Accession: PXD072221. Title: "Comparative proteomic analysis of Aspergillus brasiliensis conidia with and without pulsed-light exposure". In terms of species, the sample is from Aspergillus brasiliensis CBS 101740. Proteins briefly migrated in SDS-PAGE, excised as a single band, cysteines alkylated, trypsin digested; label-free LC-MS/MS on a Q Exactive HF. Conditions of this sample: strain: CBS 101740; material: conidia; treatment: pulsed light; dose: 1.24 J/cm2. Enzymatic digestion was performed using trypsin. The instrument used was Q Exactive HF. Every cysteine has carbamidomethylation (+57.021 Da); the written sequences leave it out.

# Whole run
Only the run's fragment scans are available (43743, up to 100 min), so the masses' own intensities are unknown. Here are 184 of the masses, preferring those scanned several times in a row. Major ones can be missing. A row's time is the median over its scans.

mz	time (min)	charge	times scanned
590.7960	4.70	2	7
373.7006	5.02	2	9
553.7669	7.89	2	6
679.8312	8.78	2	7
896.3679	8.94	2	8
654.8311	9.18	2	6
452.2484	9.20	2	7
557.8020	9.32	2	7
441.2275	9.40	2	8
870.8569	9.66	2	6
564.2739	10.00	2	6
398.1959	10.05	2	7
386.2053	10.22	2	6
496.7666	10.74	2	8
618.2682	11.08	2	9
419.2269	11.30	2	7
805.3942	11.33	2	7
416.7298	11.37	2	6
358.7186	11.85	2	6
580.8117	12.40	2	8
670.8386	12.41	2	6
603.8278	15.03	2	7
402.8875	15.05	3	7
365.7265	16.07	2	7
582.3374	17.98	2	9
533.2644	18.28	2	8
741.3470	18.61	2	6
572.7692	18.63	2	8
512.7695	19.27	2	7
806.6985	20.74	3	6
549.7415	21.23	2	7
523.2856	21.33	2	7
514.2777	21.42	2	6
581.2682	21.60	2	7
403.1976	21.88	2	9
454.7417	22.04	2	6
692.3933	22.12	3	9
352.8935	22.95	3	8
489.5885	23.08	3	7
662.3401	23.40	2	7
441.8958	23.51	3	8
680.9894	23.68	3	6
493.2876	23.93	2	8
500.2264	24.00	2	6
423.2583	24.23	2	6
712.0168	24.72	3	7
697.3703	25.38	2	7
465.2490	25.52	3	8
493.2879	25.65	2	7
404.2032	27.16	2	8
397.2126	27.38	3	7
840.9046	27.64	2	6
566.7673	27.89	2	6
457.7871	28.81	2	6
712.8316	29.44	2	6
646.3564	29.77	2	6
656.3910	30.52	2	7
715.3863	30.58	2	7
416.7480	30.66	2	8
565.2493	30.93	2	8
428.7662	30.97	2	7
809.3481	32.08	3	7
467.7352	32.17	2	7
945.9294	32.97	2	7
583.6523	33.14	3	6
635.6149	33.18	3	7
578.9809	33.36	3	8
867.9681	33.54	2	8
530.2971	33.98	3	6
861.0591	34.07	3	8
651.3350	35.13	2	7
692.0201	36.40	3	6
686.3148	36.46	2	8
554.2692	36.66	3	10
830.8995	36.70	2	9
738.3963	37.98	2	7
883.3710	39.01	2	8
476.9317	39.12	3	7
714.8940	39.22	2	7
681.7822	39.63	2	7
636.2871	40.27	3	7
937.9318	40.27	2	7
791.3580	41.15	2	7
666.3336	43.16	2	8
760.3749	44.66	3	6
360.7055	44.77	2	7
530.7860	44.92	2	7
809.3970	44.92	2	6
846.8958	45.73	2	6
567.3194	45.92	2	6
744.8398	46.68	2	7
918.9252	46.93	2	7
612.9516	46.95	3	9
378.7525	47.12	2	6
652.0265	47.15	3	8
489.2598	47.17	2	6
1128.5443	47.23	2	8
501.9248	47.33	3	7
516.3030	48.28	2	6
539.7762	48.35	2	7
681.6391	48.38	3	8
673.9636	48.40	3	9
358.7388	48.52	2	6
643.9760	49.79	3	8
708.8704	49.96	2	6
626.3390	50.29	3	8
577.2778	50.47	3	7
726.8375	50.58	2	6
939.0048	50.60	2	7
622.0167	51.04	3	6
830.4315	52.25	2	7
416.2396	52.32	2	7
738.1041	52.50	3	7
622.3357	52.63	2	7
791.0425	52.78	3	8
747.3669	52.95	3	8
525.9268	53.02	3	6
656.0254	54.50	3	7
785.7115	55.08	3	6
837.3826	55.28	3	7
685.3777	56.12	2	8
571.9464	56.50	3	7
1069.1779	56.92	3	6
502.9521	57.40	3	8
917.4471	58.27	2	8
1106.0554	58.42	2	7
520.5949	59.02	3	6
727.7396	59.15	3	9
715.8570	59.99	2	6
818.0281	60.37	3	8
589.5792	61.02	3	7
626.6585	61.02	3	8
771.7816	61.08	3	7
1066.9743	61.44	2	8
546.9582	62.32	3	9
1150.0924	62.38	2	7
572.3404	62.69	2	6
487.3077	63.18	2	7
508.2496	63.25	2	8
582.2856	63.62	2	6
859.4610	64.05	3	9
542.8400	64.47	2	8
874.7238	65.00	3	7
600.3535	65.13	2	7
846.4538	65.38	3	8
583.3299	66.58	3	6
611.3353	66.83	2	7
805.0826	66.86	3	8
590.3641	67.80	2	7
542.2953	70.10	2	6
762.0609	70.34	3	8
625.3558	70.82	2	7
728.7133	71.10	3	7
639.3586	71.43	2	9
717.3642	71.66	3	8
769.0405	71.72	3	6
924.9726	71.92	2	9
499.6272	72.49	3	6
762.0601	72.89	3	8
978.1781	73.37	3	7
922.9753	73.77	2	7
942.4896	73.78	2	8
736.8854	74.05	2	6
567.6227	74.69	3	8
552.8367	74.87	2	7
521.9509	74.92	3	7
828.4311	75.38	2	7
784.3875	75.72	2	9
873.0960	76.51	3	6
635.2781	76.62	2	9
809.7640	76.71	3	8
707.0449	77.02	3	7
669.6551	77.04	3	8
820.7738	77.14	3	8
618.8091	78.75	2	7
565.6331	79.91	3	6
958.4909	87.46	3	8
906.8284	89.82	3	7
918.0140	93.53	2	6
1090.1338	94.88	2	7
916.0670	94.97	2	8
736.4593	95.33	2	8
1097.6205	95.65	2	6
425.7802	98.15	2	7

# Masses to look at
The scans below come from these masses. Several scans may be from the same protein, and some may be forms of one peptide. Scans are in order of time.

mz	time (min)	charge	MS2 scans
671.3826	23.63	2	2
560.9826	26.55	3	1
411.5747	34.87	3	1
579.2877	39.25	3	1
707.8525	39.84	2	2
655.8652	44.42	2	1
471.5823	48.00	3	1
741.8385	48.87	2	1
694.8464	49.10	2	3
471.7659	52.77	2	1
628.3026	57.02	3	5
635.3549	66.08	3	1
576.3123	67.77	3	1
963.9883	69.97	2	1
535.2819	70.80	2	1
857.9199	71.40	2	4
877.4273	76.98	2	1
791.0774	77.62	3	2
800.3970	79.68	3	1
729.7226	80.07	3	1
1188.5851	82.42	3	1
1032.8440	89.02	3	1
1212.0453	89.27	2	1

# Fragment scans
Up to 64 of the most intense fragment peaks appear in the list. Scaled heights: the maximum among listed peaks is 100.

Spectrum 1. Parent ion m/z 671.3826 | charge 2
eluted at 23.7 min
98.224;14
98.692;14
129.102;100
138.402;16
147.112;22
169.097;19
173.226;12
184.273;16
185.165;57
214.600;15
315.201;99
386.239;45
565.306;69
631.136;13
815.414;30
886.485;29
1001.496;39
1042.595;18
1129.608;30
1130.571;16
ID: VIKDCGGLIAPAK, near certain
What each peak is: 129.102 (y1-H2O); 315.201 (y3); 565.306 (y11^2); 185.165 (a2); 386.239 (y4); 1001.496 (y10); 1129.608 (y11); 886.485 (y9); 147.112 (y1); 169.097 (int AP)

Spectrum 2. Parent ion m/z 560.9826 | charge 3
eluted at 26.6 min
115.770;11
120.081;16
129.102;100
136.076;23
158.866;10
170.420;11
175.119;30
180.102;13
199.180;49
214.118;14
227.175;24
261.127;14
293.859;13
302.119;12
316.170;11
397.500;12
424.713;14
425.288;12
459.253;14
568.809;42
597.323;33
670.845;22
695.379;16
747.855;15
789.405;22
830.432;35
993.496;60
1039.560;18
ID: IILM[Oxidation]GPPGAGKGTQAPR isolated at M+1, very likely
What each peak is: 199.180 (a2); 568.809 (y12^2); 597.323 (y13^2); 175.119 (y1); 227.175 (b2); 670.845 (y14^2); 1039.560 (y11); 302.119 (int M[Oxidation]GP)

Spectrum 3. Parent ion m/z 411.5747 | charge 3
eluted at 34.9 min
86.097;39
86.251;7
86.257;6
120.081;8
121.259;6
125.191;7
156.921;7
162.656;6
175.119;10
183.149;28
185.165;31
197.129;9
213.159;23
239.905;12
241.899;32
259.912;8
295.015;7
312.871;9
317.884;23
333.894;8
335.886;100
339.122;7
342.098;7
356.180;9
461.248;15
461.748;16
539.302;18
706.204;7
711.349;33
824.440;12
ID: VLVPIGDHINR, near certain
What each peak is: 86.097 (imm L/I); 711.349 (y6); 185.165 (a2); 213.159 (b2); 539.302 (y4); 461.748 (y8^2 M+1); 461.248 (y8^2); 824.440 (y7); 175.119 (y1); 356.180 (y6^2)

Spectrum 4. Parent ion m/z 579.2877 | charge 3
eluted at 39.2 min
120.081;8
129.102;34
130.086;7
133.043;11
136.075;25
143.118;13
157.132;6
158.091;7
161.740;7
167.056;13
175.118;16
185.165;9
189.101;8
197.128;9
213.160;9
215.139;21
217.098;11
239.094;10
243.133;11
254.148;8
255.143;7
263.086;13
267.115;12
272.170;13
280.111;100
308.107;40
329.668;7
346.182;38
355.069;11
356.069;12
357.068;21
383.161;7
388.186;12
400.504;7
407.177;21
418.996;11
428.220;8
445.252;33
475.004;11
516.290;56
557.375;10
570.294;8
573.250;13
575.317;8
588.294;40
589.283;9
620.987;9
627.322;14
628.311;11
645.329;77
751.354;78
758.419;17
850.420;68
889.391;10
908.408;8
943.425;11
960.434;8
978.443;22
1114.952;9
ID: ELYKDEEAIEAVGNR, near certain
What each peak is: 645.329 (y6); 516.290 (y5); 346.182 (y3); 445.252 (y4); 136.075 (imm Y); 978.443 (b8); 215.139 (a2); 758.419 (y7); 175.118 (y1); 627.322 (y6-H2O); 388.186 (b3-H2O); 628.311 (y6-NH3); 243.133 (b2); 889.391 (b7-H2O); 960.434 (b8-H2O); 428.220 (y4-NH3); 158.091 (y1-NH3)

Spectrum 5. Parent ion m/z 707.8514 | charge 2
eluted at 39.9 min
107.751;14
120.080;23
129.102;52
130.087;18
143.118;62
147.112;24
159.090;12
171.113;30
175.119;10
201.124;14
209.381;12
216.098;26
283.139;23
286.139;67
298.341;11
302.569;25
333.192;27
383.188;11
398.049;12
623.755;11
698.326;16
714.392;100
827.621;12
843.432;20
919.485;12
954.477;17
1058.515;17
ID: GIDASQEPGQVWK, near certain
What each peak is: 714.392 (y6); 286.139 (b3); 143.118 (a2); 129.102 (y1-H2O); 171.113 (b2); 333.192 (y2); 216.098 (int SQ); 147.112 (y1); 283.139 (int PGQ); 843.432 (y7); 130.087 (y1-NH3); 159.090 (imm W)

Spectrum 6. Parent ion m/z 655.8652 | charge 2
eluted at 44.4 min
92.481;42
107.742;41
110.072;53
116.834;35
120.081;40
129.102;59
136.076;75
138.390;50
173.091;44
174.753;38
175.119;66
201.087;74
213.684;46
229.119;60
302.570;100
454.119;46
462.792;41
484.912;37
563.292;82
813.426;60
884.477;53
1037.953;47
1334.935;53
ID: VEVVAHIPFSGR, very likely
What each peak is: 563.292 (y5); 175.119 (y1); 229.119 (b2); 813.426 (y7); 884.477 (y8); 110.072 (imm H); 120.081 (imm F)

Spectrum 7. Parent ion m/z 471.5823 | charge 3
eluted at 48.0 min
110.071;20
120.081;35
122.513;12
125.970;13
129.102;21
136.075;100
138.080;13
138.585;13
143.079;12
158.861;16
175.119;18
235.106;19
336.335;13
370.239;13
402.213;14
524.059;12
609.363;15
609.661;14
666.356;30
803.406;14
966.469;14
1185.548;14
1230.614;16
ID: YGLLYHSSFIGR, very likely
What each peak is: 136.075 (imm Y); 120.081 (imm F); 666.356 (y6); 110.071 (imm H); 235.106 (int SF); 175.119 (y1); 402.213 (y7^2); 966.469 (y8); 803.406 (y7)

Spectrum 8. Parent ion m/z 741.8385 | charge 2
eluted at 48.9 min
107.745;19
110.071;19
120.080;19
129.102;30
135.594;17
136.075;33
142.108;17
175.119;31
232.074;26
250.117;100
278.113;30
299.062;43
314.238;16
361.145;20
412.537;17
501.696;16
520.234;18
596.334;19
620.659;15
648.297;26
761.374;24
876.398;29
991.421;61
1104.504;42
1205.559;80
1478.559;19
ID: NYTLDDLQDETR, near certain
What each peak is: 250.117 (a2); 1205.559 (y10); 991.421 (y8); 1104.504 (y9); 136.075 (imm Y); 175.119 (y1); 278.113 (b2); 876.398 (y7); 648.297 (y5); 761.374 (y6); 361.145 (b3-H2O); 520.234 (y4)

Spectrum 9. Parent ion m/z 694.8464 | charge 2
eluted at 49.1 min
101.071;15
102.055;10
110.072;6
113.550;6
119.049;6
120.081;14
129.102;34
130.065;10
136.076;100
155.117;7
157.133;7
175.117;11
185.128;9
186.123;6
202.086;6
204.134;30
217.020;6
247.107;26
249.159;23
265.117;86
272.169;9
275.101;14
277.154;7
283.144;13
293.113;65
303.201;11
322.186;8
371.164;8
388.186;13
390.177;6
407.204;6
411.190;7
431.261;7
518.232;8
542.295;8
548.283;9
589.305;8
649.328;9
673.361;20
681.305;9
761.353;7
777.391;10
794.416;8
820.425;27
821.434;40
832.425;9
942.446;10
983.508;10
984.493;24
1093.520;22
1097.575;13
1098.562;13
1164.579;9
ID: EYLYFNQQVGK, near certain
What each peak is: 136.076 (imm Y); 265.117 (a2); 293.113 (b2); 129.102 (y1-H2O); 204.134 (y2); 820.425 (y7); 249.159 (int YL-CO); 673.361 (y6); 101.071 (imm Q); 275.101 (b2-H2O); 120.081 (imm F); 388.186 (b3-H2O); 303.201 (y3); 102.055 (a1); 542.295 (y5-NH3); 518.232 (int FNQQ); 371.164 (int NQQ); 431.261 (y4); 277.154 (int YL); 390.177 (int FNQ); 186.123 (y2-H2O)

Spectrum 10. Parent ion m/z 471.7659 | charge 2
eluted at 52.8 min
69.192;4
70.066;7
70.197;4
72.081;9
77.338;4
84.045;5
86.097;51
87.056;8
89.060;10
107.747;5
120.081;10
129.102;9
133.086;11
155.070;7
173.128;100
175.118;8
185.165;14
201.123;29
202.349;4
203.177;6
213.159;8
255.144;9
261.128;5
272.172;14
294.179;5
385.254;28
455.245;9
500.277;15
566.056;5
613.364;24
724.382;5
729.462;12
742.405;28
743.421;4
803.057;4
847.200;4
ID: SLELDLPR, near certain
What each peak is: 173.128 (a2); 86.097 (imm L/I); 201.123 (b2); 385.254 (y3); 742.405 (y6); 613.364 (y5); 500.277 (y4); 272.172 (y2); 255.144 (y2-NH3); 175.118 (y1); 70.066 (imm P); 84.045 (imm E-H2O)

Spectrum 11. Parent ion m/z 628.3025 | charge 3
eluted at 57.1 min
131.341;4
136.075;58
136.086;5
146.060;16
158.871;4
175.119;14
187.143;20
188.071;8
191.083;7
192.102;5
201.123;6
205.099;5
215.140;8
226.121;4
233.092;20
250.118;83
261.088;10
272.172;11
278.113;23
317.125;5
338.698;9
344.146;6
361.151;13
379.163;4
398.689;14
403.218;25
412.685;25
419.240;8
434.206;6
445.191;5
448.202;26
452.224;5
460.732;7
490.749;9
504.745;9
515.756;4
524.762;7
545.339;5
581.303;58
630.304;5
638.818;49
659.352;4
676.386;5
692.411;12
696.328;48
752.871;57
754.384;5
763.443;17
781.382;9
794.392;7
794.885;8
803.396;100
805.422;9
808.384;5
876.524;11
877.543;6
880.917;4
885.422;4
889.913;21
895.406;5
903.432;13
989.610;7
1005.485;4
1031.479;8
ID: NYTLDDLQDETRFPR, near certain
What each peak is: 803.396 (y13^2); 250.118 (a2); 581.303 (y9^2); 136.075 (imm Y); 752.871 (y12^2); 638.818 (y10^2); 696.328 (y11^2); 403.218 (y6^2); 278.113 (b2); 187.143 (int TL-CO); 175.119 (y1); 903.432 (y7-NH3); 361.151 (b3-H2O); 272.172 (y2); 261.088 (b2-NH3); 805.422 (y6); 338.698 (y5^2); 419.240 (y3); 1031.479 (y8-NH3); 794.885 (y13-NH3^2); 215.140 (int TL); 794.392 (y13-H2O^2); 460.732 (y7^2); 524.762 (y8^2); 344.146 (int LDD); 630.304 (y10-NH3^2); 676.386 (y5); 452.224 (y7-NH3^2); 445.191 (int TLDD); 379.163 (b3); 515.756 (y8-H2O^2)
Likely also present: DGQTREHALLAFTLGVR (3+), giving 545.339 (y5); 692.411 (y6); 763.443 (y7); 876.524 (y8); 895.406 (b8); 989.610 (y9)

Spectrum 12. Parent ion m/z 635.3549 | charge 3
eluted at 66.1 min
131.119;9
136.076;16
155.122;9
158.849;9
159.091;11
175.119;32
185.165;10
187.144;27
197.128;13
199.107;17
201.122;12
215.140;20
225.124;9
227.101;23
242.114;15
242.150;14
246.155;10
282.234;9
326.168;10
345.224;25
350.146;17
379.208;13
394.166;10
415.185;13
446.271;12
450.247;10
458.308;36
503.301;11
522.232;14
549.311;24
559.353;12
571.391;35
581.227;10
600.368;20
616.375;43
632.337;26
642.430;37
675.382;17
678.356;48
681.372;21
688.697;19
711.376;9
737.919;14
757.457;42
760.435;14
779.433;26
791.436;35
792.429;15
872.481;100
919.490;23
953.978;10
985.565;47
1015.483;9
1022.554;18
ID: LQHAVELQIDDALLVAR, very likely
What each peak is: 872.481 (y8); 678.356 (b6); 985.565 (y9); 757.457 (y7); 642.430 (y6); 458.308 (y4); 571.391 (y5); 791.436 (b7); 175.119 (y1); 345.224 (y3); 549.311 (b5); 919.490 (b8); 242.150 (b2); 379.208 (b3); 246.155 (y2); 450.247 (b4); 225.124 (b2-NH3)

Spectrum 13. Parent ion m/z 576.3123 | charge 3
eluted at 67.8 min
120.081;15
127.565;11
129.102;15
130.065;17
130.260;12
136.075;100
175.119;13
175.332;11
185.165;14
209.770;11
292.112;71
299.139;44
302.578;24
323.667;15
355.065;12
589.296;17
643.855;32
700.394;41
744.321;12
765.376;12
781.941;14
ID: YYLSLVLIDEDARR isolated at M+1, very likely
What each peak is: 136.075 (imm Y); 299.139 (a2); 700.394 (y12^2); 643.855 (y11^2); 323.667 (y5^2); 781.941 (y13^2); 175.119 (y1); 744.321 (y6-NH3)

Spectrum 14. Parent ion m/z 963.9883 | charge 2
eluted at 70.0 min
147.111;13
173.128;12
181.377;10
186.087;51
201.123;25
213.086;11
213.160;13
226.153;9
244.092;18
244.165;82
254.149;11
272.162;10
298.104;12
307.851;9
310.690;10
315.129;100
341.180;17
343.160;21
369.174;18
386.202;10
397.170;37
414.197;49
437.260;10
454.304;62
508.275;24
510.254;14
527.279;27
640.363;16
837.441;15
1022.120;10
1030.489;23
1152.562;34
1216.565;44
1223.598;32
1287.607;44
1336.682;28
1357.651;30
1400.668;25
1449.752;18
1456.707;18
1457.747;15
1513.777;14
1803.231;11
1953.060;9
ID: ANEVILAWEM[Oxidation]NGEPLPK, near certain
What each peak is: 315.129 (b3); 244.165 (y2); 454.304 (y4); 186.087 (b2); 414.197 (b4); 1216.565 (y10); 1287.607 (b11); 397.170 (b4-NH3); 1152.562 (y10-CH4SO); 1223.598 (y11-CH4SO); 1336.682 (y12-CH4SO); 527.279 (b5); 1400.668 (y12); 1030.489 (y9); 343.160 (int NEV); 244.092 (int NE); 640.363 (b6); 837.441 (y8-CH4SO); 510.254 (b5-NH3); 1513.777 (y13); 147.111 (y1); 213.160 (int VI); 298.104 (b3-NH3); 386.202 (a4); 226.153 (y2-H2O)

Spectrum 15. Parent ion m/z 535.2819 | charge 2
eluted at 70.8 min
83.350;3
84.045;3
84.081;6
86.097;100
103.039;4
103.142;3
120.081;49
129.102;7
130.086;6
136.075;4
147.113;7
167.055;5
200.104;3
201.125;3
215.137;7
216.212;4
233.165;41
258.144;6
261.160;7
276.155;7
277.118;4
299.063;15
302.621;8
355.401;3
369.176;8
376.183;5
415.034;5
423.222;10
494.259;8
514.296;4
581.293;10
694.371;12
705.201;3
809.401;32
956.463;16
ID: IFDLSAFEK, near certain
What each peak is: 86.097 (imm L/I); 120.081 (imm F); 233.165 (a2); 809.401 (y7); 956.463 (y8); 694.371 (y6); 423.222 (y3); 581.293 (y5); 494.259 (y4); 276.155 (y2); 129.102 (y1-H2O); 147.113 (y1); 261.160 (b2); 258.144 (y2-H2O); 84.081 (imm K-NH3); 130.086 (y1-NH3); 376.183 (b3); 277.118 (int FE); 84.045 (imm E-H2O); 201.125 (int LS)

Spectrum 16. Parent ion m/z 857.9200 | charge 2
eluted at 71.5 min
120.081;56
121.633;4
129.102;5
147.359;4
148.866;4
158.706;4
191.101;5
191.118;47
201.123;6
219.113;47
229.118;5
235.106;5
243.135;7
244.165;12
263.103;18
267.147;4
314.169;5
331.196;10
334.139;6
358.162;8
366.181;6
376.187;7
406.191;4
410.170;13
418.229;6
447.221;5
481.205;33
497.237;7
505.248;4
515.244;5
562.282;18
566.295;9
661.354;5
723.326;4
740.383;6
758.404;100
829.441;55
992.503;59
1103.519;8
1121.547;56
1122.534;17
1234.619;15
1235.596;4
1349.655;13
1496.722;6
ID: DIHSLCLTNSHVYR, very likely
What each peak is: 1349.655 (y11); 566.295 (b5); 366.181 (b3); 201.123 (a2); 229.118 (b2); 661.354 (y5)

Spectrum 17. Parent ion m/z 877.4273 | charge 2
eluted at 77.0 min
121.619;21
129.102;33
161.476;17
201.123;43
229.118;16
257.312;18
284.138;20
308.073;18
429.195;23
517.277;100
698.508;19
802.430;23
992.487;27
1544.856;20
ID: DLEAM[Oxidation]NYVVSVPWSK, very likely
What each peak is: 517.277 (y4); 201.123 (a2); 129.102 (y1-H2O); 802.430 (y7); 429.195 (b4); 284.138 (int PW); 229.118 (b2)

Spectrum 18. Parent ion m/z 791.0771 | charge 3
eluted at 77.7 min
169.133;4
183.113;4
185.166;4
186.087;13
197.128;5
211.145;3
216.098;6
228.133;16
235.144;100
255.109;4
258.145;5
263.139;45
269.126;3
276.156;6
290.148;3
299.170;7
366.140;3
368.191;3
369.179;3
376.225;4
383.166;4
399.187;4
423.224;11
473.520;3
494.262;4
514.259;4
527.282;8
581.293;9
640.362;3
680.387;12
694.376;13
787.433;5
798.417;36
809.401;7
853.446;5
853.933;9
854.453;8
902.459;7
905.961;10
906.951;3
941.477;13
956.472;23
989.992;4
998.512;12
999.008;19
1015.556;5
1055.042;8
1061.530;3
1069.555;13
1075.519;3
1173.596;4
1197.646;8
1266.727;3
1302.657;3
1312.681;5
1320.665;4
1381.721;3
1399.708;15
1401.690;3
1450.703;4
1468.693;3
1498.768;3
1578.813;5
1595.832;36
Compared with scan 15, this peptide measures about 1301.66 Da heavier. Recurring here: scan 15's y2, y3, y4, y5, y6, y7 and y8.
ID: YVINASQPVSDKIFDLSAFEK, near certain
What each peak is: 235.144 (a2); 263.139 (b2); 798.417 (y14^2); 1595.832 (y14); 956.472 (y8); 999.008 (y18^2 M+1); 228.133 (int IN); 1399.708 (y12); 1069.555 (y9); 694.376 (y6); 186.087 (int NA); 941.477 (y17^2); 998.512 (y18^2); 423.224 (y3); 905.961 (y16^2); 581.293 (y5); 853.933 (y15-NH3^2); 1055.042 (y19^2); 1197.646 (y10); 527.282 (int PVSDK); 809.401 (y7); 299.170 (int INA); 276.156 (y2); 216.098 (int SQ); 1312.681 (y11); 853.446 (y15-H2O^2); 197.128 (int PV); 258.145 (y2-H2O); 1578.813 (y14-NH3); 494.262 (y4); 169.133 (int PV-CO); 989.992 (y18-NH3^2); 376.225 (b3); 399.187 (int PVSD); 1302.657 (b12); 1381.721 (y12-H2O); 1498.768 (y13); 640.362 (int PVSDKI)

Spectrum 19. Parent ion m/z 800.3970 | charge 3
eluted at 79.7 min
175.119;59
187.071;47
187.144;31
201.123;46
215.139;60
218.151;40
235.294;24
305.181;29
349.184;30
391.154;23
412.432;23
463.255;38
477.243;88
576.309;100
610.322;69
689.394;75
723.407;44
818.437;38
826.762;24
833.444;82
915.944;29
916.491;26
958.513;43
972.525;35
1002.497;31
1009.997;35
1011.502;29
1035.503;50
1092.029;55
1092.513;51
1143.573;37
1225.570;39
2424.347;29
ID: no reliable match

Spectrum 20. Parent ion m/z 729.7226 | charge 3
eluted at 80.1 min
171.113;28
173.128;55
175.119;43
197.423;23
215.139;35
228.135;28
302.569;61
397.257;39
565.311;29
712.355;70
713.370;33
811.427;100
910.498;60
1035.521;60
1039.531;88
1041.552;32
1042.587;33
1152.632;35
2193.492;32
ID: ELRPSEVVELFQEAYHLK, very likely
What each peak is: 811.427 (b7); 1039.531 (b9); 712.355 (b6); 1035.521 (y8); 910.498 (b8); 397.257 (y3); 1152.632 (b10); 215.139 (a2); 565.311 (b5-H2O)

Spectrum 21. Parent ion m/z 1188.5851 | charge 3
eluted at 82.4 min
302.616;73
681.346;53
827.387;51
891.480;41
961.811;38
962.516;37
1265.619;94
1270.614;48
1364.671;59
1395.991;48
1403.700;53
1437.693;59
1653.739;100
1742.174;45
ID: MEHLGIPLAPLTFYQ[Deamidated]PVPGQTPEQYEQYWK isolated at M+2, long shot; or MEHLGIPLAPLTFYQPVPGQTPEQYEQYWK isolated at M+3, long shot
The 1 Da shift has two readings: isotope or deamidation.
What each peak is (best match): 1653.739 (y13); 681.346 (b6); 827.387 (y13^2); 891.480 (b8); 962.516 (b9)

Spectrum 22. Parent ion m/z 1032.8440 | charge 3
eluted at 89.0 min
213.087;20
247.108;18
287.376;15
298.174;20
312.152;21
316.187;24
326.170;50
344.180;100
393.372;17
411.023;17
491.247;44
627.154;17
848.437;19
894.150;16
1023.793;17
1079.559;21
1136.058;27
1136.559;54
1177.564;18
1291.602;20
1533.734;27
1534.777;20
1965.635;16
ID: [Acetyl]-TSLFFSTPVDIDVVLEDSDERQTVDVK, toss-up
What each peak is: 344.180 (b3); 1136.559 (y20^2 M+1); 326.170 (b3-H2O); 491.247 (b4); 1136.058 (y20^2); 1533.734 (y13); 316.187 (a3); 312.152 (int PVD); 213.087 (b2-H2O); 298.174 (int TPV); 1291.602 (y11)

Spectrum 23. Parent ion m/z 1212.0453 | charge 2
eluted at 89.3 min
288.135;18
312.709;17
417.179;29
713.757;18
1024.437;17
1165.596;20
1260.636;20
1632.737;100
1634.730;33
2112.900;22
ID: TWEMELPCDVEGWIEIVCR isolated at M+1, toss-up
What each peak is: 1632.737 (y13); 417.179 (b3); 1260.636 (y10); 288.135 (b2)

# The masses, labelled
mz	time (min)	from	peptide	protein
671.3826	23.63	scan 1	VIKDCGGLIAPAK	Oxidoreductase molybdopterin-binding domain-containing protein (A0A1L9UNY7)
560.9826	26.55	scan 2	IILM[Oxidation]GPPGAGKGTQAPR isolated at M+1	ADK1
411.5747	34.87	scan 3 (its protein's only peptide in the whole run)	VLVPIGDHINR	Isocitrate lyase (A0A1L9UEC2) (rests on one peptide)
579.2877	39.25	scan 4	ELYKDEEAIEAVGNR	Oxidoreductase molybdopterin-binding domain-containing protein (A0A1L9UNY7)
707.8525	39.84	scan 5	GIDASQEPGQVWK	ADK1
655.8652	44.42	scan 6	VEVVAHIPFSGR	Ribosomal protein L22e (A0A1L9UWA8)
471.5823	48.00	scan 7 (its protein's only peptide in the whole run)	YGLLYHSSFIGR	Nucleolar protein 56 (A0A1L9UJZ4) (rests on one peptide)
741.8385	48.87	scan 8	NYTLDDLQDETR	Oxidoreductase molybdopterin-binding domain-containing protein (A0A1L9UNY7)
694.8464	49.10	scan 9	EYLYFNQQVGK	Oxidoreductase molybdopterin-binding domain-containing protein (A0A1L9UNY7)
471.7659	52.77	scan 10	SLELDLPR	2-isopropylmalate synthase (A0A1L9URD3)
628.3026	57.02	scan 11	NYTLDDLQDETRFPR	Oxidoreductase molybdopterin-binding domain-containing protein (A0A1L9UNY7)
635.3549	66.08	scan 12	LQHAVELQIDDALLVAR	ADK1
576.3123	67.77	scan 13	YYLSLVLIDEDARR isolated at M+1	Vacuolar protein sorting-associated protein 26 (A0A1L9UT86)
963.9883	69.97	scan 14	ANEVILAWEM[Oxidation]NGEPLPK	Oxidoreductase molybdopterin-binding domain-containing protein (A0A1L9UNY7)
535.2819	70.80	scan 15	IFDLSAFEK	Ribosomal protein L22e (A0A1L9UWA8)
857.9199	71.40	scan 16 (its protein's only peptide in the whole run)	DIHSLCLTNSHVYR	Uncharacterized protein (A0A1L9U237) (rests on one peptide)
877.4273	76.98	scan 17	DLEAM[Oxidation]NYVVSVPWSK	Oxidoreductase molybdopterin-binding domain-containing protein (A0A1L9UNY7)
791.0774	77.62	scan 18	YVINASQPVSDKIFDLSAFEK	Ribosomal protein L22e (A0A1L9UWA8)
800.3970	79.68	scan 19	unassigned	-
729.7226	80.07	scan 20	ELRPSEVVELFQEAYHLK	2-isopropylmalate synthase (A0A1L9URD3)
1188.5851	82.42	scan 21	MEHLGIPLAPLTFYQ[Deamidated]PVPGQTPEQYEQYWK isolated at M+2 (only a guess)	Oxidoreductase molybdopterin-binding domain-containing protein (A0A1L9UNY7), if the peptide is right
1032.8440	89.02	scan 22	[Acetyl]-TSLFFSTPVDIDVVLEDSDERQTVDVK (uncertain)	Vacuolar protein sorting-associated protein 26 (A0A1L9UT86), if the peptide is right
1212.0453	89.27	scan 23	TWEMELPCDVEGWIEIVCR isolated at M+1 (uncertain)	Oxidoreductase molybdopterin-binding domain-containing protein (A0A1L9UNY7), if the peptide is right

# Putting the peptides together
- Scans 1, 4, 8, 9, 11, 14 and 17: 7 peptides of Oxidoreductase molybdopterin-binding domain-containing protein (ASPBRDRAFT_173972, A0A1L9UNY7). These scans cover residues 55-69, 215-229, 280-292, 305-319, 322-338 and 378-388 of its 573 residues. Scans 21 and 23 may belong here too.
- Scans 2, 5 and 12: 3 peptides of Adenylate kinase (ADK1, A0A1L9UN09). These scans cover residues 45-61, 150-166 and 237-249 of its 258 residues.
- Scans 6, 15 and 18: 3 peptides of Ribosomal protein L22e (ASPBRDRAFT_117328, A0A1L9UWA8). These scans cover residues 13-33 and 62-73 of its 127 residues.
- Scans 10 and 20: 2 peptides of 2-isopropylmalate synthase (ASPBRDRAFT_39403, A0A1L9URD3). These scans cover residues 402-409 and 429-446 of its 626 residues.